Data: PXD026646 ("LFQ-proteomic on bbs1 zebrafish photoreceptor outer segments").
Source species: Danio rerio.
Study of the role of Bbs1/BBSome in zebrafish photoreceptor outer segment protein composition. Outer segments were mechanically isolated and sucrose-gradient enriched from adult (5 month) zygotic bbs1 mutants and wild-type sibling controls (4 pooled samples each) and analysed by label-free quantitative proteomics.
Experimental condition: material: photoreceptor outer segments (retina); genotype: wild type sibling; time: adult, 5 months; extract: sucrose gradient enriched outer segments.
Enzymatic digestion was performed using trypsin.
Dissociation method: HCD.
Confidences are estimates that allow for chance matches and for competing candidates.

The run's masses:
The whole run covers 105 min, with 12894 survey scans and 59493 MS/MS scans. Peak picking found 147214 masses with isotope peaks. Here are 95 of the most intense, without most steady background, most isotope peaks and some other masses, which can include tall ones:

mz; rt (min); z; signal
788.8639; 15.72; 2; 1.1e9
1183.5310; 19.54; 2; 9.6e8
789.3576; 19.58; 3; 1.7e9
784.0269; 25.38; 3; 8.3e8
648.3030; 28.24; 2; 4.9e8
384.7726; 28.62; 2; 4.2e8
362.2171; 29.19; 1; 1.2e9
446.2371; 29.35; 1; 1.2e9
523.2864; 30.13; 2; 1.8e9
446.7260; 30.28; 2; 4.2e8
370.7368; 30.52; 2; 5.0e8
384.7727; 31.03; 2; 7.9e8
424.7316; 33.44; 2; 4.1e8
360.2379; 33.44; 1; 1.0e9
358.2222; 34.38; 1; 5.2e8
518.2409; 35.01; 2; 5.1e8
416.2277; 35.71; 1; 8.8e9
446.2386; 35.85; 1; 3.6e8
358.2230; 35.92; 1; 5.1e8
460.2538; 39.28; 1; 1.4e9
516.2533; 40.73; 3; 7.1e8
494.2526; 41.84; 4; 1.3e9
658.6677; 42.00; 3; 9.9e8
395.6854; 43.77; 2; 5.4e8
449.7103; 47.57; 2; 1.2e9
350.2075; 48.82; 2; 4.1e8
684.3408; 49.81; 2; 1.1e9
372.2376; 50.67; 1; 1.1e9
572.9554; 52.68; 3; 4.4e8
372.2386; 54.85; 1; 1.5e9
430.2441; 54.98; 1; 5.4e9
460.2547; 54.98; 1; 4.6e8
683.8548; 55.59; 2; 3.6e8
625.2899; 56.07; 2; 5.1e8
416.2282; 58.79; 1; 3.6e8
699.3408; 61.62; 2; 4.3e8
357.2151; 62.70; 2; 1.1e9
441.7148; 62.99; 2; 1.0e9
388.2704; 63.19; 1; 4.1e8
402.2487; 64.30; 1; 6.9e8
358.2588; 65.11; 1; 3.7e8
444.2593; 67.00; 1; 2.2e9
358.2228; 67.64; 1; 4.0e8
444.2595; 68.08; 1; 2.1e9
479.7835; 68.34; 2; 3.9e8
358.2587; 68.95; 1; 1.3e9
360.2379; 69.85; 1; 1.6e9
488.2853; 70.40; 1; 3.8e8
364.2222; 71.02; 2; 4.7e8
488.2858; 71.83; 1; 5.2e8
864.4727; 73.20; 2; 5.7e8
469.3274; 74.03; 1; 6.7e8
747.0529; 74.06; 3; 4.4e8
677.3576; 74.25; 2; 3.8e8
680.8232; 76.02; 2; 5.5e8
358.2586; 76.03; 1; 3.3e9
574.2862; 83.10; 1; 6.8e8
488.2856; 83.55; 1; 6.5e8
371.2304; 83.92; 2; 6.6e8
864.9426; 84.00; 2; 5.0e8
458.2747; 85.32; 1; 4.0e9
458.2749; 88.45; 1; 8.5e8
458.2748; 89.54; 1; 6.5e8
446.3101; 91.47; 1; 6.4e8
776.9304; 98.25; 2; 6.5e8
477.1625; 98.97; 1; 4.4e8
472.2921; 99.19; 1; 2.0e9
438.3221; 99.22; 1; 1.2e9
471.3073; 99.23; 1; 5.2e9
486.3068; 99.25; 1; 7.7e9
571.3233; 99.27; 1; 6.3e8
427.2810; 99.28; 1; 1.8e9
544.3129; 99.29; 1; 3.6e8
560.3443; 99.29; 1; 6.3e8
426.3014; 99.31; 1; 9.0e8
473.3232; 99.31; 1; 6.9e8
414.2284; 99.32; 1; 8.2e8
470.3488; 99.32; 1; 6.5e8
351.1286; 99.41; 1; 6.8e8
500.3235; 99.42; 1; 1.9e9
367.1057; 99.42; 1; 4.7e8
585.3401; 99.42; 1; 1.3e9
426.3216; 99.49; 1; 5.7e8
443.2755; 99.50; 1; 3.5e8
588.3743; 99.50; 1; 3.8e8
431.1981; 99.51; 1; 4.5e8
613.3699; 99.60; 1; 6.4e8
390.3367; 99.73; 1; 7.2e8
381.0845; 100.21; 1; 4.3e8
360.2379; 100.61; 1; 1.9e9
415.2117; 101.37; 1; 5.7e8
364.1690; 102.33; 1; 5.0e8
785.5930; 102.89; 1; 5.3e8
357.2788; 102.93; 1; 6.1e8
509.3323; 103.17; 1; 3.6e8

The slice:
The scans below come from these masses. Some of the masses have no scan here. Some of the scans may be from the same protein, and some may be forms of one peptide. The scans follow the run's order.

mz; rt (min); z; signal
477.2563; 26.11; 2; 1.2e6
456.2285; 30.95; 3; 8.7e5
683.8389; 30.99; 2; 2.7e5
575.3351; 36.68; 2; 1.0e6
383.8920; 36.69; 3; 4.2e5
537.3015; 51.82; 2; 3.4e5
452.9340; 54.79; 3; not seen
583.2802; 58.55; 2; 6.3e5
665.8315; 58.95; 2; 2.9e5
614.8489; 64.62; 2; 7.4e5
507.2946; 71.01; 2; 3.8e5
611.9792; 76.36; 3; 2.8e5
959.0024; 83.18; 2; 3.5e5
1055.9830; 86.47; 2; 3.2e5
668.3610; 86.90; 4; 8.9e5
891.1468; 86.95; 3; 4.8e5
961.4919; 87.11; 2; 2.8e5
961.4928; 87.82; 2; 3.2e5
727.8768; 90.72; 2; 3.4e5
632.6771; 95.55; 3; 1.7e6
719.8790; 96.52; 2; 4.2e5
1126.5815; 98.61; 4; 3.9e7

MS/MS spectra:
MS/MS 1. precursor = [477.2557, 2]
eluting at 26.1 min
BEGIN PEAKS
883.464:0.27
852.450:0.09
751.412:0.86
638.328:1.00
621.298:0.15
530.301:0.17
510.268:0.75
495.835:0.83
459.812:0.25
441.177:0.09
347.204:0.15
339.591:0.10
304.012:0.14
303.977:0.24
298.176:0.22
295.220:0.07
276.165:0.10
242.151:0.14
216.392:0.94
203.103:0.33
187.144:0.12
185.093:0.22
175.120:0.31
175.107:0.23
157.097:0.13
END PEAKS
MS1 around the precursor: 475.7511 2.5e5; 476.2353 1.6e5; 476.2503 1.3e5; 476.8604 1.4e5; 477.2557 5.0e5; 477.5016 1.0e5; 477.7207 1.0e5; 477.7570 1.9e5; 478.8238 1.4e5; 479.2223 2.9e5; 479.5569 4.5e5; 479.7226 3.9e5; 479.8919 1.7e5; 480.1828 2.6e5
Candidates, best first:
1) TTIQYATR, 0.99
Labelled peaks:
175.107: a2
175.120: y1
185.093: b2-H2O
203.103: b2
242.151: IQ internal
276.165: y2
298.176: b3-H2O
347.204: y3
510.268: y4
621.298: y5-NH3
638.328: y5
751.412: y6

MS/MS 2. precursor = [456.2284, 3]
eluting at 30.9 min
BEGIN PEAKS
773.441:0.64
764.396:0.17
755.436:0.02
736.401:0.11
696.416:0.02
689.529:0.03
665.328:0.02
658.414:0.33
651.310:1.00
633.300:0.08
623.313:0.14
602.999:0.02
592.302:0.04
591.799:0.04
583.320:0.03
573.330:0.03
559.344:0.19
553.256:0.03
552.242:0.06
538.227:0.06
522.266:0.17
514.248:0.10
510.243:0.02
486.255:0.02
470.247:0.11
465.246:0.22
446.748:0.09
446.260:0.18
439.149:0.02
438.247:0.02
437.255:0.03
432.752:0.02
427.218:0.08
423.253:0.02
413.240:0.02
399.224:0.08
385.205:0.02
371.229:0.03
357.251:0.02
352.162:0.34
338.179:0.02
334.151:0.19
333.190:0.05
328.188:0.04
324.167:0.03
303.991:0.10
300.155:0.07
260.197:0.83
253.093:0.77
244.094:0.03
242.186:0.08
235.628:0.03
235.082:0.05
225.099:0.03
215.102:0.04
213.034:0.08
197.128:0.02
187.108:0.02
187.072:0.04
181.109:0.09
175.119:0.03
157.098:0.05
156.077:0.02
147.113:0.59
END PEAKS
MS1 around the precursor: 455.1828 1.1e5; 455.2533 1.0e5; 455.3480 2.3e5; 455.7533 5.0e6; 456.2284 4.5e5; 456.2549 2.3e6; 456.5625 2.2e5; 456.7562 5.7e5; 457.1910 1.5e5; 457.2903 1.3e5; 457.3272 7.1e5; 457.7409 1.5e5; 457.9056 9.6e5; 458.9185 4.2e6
Candidates, best first:
1) SPDQDQLLHTGR, 0.90
Labelled peaks:
157.098: a2
175.119: y1
235.628: y4(2+)
333.190: y3
427.218: y11(3+)
470.247: y4
591.799: y10(2+)
592.302: y10(2+) iso1
696.416: y6
Looks chimeric with: HDVIGEIK, 2+, precursor 455.75. Ions: y1 147.113, b2 253.093, y2 260.197, b3 352.162, y4 446.260, b4 465.246, b5 522.266, y5 559.344, b6 651.310, y6 658.414, b7 764.396, y7 773.441

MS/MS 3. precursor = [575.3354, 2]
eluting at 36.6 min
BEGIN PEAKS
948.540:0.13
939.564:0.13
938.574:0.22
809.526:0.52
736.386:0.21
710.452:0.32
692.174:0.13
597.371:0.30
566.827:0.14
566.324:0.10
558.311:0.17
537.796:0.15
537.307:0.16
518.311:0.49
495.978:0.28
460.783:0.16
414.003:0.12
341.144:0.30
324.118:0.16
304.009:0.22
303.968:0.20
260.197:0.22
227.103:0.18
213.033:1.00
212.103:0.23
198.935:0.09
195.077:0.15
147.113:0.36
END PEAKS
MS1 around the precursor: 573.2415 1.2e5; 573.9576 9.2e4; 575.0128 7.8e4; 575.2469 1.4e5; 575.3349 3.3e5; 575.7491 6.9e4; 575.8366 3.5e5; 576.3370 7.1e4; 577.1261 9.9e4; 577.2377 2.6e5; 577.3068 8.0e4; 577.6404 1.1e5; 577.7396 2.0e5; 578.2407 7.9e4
Candidates, best first:
1) NPEVIHTVIK, 0.99
Labelled peaks:
147.113: y1
195.077: b2-NH3
212.103: b2
227.103: PE internal
260.197: y2
324.118: b3-NH3
341.144: b3
460.783: y8-H2O(2+)
518.311: y9(2+)
566.324: precursor-H2O(2+)
566.827: precursor-NH3(2+)
597.371: y5
710.452: y6
809.526: y7
938.574: y8

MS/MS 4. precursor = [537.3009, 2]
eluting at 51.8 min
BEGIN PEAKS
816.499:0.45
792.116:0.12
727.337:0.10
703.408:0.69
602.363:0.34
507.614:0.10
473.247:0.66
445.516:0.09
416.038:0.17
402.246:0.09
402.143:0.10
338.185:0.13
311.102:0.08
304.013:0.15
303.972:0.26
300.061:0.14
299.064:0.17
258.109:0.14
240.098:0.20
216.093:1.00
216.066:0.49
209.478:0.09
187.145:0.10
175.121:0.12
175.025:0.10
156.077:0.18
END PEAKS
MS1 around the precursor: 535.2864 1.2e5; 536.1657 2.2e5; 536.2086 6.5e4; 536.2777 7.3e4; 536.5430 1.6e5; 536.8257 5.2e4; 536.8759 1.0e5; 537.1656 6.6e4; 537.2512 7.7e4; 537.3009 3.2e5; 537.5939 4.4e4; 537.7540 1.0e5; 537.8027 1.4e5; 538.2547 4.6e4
Candidates, best first:
1) EQITSLNLR, 0.95
Labelled peaks:
175.121: y1
240.098: b2-H2O
258.109: b2
402.246: y3
602.363: y5
703.408: y6
816.499: y7

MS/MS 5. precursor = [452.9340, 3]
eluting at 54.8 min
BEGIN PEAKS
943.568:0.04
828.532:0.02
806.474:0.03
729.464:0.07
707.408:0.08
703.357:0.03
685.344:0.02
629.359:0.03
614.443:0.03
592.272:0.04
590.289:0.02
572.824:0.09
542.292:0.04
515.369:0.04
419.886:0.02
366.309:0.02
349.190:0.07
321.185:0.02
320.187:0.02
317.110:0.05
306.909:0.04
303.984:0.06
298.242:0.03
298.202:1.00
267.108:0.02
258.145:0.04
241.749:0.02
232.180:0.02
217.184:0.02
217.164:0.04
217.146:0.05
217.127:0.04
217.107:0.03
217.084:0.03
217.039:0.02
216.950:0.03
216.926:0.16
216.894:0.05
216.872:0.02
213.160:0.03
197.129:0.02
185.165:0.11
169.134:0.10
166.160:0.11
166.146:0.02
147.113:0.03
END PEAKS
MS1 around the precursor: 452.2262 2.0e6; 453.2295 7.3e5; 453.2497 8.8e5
Candidates, best first:
1) VLSNDVDVVLRK, 0.99
Labelled peaks:
147.113: y1
185.165: a2
213.160: b2
515.369: y4
572.824: y10(2+)
614.443: y5
629.359: y11(2+)
729.464: y6
828.532: y7
943.568: y8

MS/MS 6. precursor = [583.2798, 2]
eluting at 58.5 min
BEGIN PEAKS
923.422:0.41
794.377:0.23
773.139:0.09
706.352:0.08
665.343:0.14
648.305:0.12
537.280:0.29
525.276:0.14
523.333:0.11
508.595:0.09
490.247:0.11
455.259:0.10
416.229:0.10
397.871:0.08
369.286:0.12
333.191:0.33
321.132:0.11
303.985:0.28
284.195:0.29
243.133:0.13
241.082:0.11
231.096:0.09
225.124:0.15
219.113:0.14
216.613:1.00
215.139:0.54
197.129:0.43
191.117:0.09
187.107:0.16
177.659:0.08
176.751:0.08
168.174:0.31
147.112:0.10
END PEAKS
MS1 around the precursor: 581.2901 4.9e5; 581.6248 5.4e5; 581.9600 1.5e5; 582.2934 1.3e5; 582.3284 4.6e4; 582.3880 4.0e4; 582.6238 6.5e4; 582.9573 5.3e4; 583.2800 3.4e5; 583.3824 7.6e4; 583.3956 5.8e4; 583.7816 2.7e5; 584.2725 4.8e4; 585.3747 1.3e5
Candidates, best first:
1) EIEEQGFWK, 0.99
Labelled peaks:
147.112: y1
215.139: a2
225.124: b2-H2O
243.133: b2
333.191: y2
537.280: y4
648.305: y5-NH3
665.343: y5
794.377: y6
923.422: y7

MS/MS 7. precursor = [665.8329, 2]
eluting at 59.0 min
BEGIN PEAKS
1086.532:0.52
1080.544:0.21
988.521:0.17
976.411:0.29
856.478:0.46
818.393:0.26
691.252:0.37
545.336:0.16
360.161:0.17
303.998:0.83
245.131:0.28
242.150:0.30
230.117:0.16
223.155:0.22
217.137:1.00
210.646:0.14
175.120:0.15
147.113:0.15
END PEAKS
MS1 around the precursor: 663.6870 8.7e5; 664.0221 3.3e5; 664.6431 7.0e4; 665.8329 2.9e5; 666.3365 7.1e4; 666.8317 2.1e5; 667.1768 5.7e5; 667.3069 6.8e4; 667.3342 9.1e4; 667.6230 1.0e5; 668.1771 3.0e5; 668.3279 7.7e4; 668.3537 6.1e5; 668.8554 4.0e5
Candidates, best first:
1) MLDDPDVAVEVK, 0.90
Labelled peaks:
147.113: y1
217.137: a2
245.131: b2
360.161: b3
545.336: y5
856.478: y8
1086.532: y10

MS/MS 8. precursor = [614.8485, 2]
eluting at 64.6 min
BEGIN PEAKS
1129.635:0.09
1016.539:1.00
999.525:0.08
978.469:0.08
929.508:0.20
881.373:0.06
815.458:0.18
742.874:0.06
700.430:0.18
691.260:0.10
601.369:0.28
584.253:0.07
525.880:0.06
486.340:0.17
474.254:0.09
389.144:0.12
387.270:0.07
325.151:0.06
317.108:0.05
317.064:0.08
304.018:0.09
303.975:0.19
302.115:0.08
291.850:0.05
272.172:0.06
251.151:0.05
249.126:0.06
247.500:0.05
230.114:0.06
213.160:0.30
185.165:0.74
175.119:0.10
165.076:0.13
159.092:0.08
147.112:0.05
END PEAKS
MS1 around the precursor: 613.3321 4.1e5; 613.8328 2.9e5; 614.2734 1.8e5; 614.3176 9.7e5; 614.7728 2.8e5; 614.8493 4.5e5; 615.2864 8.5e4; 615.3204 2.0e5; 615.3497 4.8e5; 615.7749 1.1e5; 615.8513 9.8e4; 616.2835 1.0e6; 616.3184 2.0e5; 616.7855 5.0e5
Against scan 5, this peptide measures about 128.10 Da lighter. Recurring here: scan 5's b2. Shifted by that mass: that scan's y4 to 387.270 (y3 here), y5 to 486.340 (y4 here), y6 to 601.369 (y5 here), y7 to 700.430 (y6 here), y8 to 815.458 (y7 here).
Candidates, best first:
1) VLSNDVDVVLR, 0.99
Labelled peaks:
175.119: y1
185.165: a2
213.160: b2
317.108: SND internal
387.270: y3
486.340: y4
601.369: y5
700.430: y6
815.458: y7
929.508: y8
999.525: y9-NH3
1016.539: y9
1129.635: y10

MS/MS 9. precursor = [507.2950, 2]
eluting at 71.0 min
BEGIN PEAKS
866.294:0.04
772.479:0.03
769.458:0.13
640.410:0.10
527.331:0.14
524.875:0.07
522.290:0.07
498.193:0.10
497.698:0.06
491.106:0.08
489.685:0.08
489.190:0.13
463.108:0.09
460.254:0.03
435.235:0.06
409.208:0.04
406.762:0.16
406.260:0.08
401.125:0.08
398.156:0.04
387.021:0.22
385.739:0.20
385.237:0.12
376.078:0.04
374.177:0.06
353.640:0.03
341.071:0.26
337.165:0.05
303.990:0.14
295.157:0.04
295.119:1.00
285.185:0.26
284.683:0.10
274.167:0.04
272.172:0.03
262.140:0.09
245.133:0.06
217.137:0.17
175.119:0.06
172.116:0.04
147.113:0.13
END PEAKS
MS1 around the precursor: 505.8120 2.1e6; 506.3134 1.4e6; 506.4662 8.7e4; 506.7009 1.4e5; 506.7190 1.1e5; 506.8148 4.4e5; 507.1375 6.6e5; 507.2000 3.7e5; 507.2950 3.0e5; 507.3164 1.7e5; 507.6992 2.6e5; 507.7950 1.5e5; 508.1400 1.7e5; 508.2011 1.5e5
Candidates, best first:
1) MLELGVVPR, 0.99
Labelled peaks:
175.119: y1
217.137: a2
245.133: b2
272.172: y2
374.177: b3
385.237: y7(2+)
527.331: y5
640.410: y6
769.458: y7

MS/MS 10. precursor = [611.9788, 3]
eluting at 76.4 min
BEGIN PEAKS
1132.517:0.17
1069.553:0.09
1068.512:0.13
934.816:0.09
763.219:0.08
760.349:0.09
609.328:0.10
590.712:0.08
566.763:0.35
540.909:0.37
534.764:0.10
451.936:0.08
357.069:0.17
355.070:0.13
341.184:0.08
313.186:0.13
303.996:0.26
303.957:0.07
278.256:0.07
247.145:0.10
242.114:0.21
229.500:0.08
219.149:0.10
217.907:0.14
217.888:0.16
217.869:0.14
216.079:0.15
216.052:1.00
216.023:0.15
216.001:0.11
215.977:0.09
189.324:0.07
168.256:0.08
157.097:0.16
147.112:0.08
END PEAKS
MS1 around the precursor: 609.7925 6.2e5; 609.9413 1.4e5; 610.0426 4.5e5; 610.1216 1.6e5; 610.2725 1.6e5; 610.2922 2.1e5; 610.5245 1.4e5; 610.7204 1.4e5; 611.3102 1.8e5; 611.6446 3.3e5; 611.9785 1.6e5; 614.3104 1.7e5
Candidates, best first:
1) SPGVVFLPGFASHM[Oxidation]GGQK isolated at M+2, 0.80
Labelled peaks:
147.112: y1
157.097: a2
242.114: b3
313.186: a4
341.184: b4
534.764: y11-CH4SO(2+)
566.763: y11(2+)
760.349: y7
1132.517: y11

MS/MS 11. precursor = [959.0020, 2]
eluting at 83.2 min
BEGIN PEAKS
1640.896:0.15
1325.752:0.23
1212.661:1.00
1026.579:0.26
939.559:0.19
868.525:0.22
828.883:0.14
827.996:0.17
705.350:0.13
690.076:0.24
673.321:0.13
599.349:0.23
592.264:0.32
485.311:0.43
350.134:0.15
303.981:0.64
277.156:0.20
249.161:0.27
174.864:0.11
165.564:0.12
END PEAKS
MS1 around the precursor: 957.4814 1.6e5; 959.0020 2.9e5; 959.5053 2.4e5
Candidates, best first:
1) YIEDAIGESAGLVNPLQK, 0.90
Labelled peaks:
249.161: a2
277.156: b2
485.311: y4
592.264: b5
599.349: y5
705.350: b6
868.525: y8
939.559: y9
1026.579: y10
1212.661: y12
1325.752: y13

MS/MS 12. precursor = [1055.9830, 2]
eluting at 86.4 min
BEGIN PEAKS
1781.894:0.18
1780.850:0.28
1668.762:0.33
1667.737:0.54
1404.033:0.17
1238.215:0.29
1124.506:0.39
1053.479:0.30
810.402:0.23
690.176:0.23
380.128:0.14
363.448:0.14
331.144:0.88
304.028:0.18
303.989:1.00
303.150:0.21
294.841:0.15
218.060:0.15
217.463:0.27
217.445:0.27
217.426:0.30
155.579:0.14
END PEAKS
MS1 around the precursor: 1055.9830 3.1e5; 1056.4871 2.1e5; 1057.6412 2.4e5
Candidates, best first:
1) C[Carbamidomethyl]GILGEDELANETEELYR, 0.90
Labelled peaks:
218.060: b2
303.150: a3
331.144: b3
810.402: y6
1053.479: y8
1124.506: y9
1667.737: y14
1780.850: y15

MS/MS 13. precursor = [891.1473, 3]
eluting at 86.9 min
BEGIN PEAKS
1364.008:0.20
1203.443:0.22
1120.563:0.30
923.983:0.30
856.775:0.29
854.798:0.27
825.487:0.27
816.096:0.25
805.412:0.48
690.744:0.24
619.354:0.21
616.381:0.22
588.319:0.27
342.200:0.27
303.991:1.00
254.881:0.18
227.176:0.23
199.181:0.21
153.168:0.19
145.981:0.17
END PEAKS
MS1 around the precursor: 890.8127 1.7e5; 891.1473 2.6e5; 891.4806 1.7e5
Candidates, best first:
1) ILDLLEQHVAEGDVSVQHAGLSALR isolated at M+1, 0.90
Labelled peaks:
199.181: a2
227.176: b2
342.200: b3
616.381: y6
619.354: y12(2+)
805.412: y16(2+)
825.487: b7
923.983: b17(2+)

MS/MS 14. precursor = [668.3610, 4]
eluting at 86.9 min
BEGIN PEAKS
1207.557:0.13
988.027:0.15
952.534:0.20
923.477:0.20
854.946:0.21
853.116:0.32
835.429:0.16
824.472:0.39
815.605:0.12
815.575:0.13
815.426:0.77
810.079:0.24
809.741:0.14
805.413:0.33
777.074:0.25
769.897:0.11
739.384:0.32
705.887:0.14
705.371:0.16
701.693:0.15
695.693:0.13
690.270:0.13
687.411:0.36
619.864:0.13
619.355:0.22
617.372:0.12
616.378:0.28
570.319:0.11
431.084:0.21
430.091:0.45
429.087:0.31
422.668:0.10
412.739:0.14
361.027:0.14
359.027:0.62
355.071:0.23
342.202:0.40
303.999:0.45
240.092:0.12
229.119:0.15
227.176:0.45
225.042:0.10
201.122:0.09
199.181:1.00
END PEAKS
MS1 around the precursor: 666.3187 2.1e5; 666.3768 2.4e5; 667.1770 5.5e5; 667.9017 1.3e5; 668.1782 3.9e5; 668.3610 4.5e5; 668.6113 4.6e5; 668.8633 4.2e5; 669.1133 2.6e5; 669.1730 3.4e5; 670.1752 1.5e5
Candidates, best first:
1) ILDLLEQHVAEGDVSVQHAGLSALR, 0.99
Labelled peaks:
199.181: a2
201.122: LS internal
227.176: b2
229.119: LD internal
342.202: b3
412.739: y8(2+)
616.378: y6
619.355: y12(2+)
687.411: y7
701.693: y20(3+)
705.371: y14(2+)
739.384: y21(3+)
769.897: y15(2+)
777.074: y22(3+)
805.413: y16(2+)
815.426: y23(3+)
824.472: y8
853.116: y24(3+)
854.946: y17(2+)
923.477: y18(2+)
952.534: y9

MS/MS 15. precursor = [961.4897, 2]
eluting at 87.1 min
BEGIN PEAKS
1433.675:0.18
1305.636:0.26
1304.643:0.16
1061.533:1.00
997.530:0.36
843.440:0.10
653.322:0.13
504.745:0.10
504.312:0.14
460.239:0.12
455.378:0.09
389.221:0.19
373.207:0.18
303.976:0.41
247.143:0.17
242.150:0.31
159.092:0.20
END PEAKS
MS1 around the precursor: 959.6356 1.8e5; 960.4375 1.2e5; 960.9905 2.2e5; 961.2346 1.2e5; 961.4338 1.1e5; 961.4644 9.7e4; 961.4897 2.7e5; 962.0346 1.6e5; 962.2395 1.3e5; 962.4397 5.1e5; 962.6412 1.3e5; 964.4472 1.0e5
Candidates, best first:
1) LQFVESGVPEALSEM[Oxidation]IR isolated at M+1, 0.90
Labelled peaks:
242.150: b2
247.143: FV internal
389.221: b3
843.440: b8-NH3
997.530: y9-CH4SO
1061.533: y9
1304.643: y12
1305.636: y12 iso1
1433.675: y13

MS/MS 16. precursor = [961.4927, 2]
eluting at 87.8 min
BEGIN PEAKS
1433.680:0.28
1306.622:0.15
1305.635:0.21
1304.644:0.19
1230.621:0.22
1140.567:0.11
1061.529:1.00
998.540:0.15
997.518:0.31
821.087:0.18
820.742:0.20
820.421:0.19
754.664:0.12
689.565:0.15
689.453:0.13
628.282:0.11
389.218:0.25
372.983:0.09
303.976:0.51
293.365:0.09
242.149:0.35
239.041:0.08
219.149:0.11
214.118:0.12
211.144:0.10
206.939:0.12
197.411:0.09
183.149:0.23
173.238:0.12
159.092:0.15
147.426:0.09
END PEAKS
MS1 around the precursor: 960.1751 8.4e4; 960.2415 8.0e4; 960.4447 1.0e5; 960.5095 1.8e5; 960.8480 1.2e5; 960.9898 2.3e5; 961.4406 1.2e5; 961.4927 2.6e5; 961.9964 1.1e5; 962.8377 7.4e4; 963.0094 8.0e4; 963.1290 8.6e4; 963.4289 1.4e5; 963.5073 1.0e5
Candidates, best first:
1) LQFVESGVPEALSEM[Oxidation]IR isolated at M+1, 0.90
Labelled peaks:
242.149: b2
389.218: b3
1061.529: y9
1140.567: b11-NH3
1304.644: y12
1433.680: y13

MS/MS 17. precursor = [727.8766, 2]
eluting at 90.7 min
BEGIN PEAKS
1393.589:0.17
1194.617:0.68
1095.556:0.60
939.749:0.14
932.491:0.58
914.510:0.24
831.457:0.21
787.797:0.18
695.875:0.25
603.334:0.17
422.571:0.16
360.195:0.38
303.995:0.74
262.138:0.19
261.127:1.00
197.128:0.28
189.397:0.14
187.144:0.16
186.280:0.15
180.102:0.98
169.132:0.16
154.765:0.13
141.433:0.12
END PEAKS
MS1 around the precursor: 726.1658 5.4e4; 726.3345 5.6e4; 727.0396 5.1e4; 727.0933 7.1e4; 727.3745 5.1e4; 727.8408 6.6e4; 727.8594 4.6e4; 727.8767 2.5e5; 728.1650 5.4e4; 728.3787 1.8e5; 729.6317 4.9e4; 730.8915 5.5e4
Candidates, best first:
1) LM[Oxidation]VYTIDDLIDK, 0.99
Labelled peaks:
197.128: b2-CH4SO
261.127: b2
262.138: y2
360.195: b3
603.334: y5
695.875: precursor-CH4SO(2+)
831.457: y7
932.491: y8
1095.556: y9
1194.617: y10

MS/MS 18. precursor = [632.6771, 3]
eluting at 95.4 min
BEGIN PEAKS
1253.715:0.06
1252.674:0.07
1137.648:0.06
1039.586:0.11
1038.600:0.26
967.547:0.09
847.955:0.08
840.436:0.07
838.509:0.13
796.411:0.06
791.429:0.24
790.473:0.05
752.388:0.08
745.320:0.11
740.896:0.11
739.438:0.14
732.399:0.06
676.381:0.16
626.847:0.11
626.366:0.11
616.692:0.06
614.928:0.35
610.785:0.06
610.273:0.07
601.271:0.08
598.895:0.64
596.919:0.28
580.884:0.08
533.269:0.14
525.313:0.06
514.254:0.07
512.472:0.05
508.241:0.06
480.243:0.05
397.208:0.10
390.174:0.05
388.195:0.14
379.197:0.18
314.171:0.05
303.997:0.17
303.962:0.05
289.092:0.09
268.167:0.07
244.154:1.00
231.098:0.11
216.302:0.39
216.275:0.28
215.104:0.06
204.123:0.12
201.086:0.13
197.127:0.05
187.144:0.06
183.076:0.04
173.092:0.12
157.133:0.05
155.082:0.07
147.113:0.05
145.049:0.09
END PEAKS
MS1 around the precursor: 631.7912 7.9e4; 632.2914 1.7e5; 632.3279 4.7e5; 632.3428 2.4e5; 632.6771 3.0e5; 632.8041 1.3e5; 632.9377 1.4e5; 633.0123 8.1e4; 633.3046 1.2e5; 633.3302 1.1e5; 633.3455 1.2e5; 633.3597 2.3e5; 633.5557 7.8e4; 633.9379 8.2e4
Candidates, best first:
1) EALTEVDVAEVLTHQLK isolated at M+1, 0.99
Labelled peaks:
147.113: y1
173.092: a2
183.076: b2-H2O
201.086: b2
314.171: b3
397.208: b4-H2O
525.313: y4
626.366: y5
626.847: y11(2+)
676.381: y12(2+)
732.399: y13-NH3(2+)
739.438: y6
740.896: y13(2+)
791.429: y14(2+)
838.509: y7
847.955: y15(2+)
967.547: y8
1038.600: y9
1137.648: y10
1252.674: y11

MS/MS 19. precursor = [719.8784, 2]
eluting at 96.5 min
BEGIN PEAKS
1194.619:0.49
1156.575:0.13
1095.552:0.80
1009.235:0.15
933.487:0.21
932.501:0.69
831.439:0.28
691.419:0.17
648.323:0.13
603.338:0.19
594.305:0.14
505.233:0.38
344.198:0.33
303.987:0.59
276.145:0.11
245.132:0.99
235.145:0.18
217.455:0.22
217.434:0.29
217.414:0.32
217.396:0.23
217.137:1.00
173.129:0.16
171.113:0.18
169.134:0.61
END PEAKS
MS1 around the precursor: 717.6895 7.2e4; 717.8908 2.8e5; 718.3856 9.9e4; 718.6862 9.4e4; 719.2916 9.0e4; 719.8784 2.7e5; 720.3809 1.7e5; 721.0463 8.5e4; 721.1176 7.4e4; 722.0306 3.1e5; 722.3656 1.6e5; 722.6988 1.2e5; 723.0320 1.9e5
Compared with scan 17, the neutral mass is about 16.00 Da lighter. Shared peaks include scan 17's y5, y7, y8, y9 and y10. Moved by the same mass: that scan's b2 to 245.132, b3 to 344.198.
Candidates, best first:
1) LMVYTIDDLIDK, 0.90
Labelled peaks:
217.137: a2
245.132: b2
344.198: b3
603.338: y5
831.439: y7
932.501: y8
1095.552: y9
1194.619: y10

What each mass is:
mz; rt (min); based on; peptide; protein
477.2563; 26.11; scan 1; TTIQYATR; abhd10a
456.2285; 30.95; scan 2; SPDQDQLLHTGR; si:dkey-191g9.5
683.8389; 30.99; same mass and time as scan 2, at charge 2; SPDQDQLLHTGR; si:dkey-191g9.5
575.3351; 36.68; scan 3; NPEVIHTVIK; si:dkey-191g9.5
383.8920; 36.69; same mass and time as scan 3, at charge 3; NPEVIHTVIK; si:dkey-191g9.5
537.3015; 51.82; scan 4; EQITSLNLR; si:dkey-191g9.5
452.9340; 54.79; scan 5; VLSNDVDVVLRK; abhd10a
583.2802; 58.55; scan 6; EIEEQGFWK; abhd10a
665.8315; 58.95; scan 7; MLDDPDVAVEVK; si:dkey-191g9.5
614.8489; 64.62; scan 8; VLSNDVDVVLR; abhd10a
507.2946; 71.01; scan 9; MLELGVVPR; si:dkey-191g9.5
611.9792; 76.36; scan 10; SPGVVFLPGFASHM[Oxidation]GGQK isolated at M+2 (uncertain); abhd10a, if the peptide is right
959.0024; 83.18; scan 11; YIEDAIGESAGLVNPLQK; slc17a7a
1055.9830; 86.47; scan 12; C[Carbamidomethyl]GILGEDELANETEELYR; slc17a7a
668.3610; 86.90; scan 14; ILDLLEQHVAEGDVSVQHAGLSALR; si:dkey-191g9.5
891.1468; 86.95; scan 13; ILDLLEQHVAEGDVSVQHAGLSALR isolated at M+1; si:dkey-191g9.5
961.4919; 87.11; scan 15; LQFVESGVPEALSEM[Oxidation]IR isolated at M+1; si:dkey-191g9.5
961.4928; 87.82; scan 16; LQFVESGVPEALSEM[Oxidation]IR isolated at M+1; si:dkey-191g9.5
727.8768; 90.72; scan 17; LM[Oxidation]VYTIDDLIDK; abhd10a
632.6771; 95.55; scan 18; EALTEVDVAEVLTHQLK isolated at M+1; si:dkey-191g9.5
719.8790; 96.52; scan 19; LMVYTIDDLIDK; abhd10a
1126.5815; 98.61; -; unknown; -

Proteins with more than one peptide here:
- Scans 1, 5, 6, 8, 17 and 19: 5 peptides of Palmitoyl-protein thioesterase ABHD10, mitochondrial (abhd10a, A0A8M2BCX5). These scans cover residues 34-41, 177-185, 245-256 and 270-281 of its 286 residues. Scan 10 may belong here too.
- Scans 2, 3, 4, 7, 9, 13, 14, 15, 16 and 18: 8 peptides of Rap1 GTPase-GDP dissociation stimulator 1-B (si:dkey-191g9.5, A0ACD6B6S8). These scans cover residues 102-113, 170-186, 212-228, 306-339, 432-441, 494-505 and 523-531 of its 560 residues.
- Scans 11 and 12: 2 peptides of Vesicular glutamate transporter 1 (slc17a7a, A3QK31). These scans cover residues 273-290 and 508-525 of its 582 residues.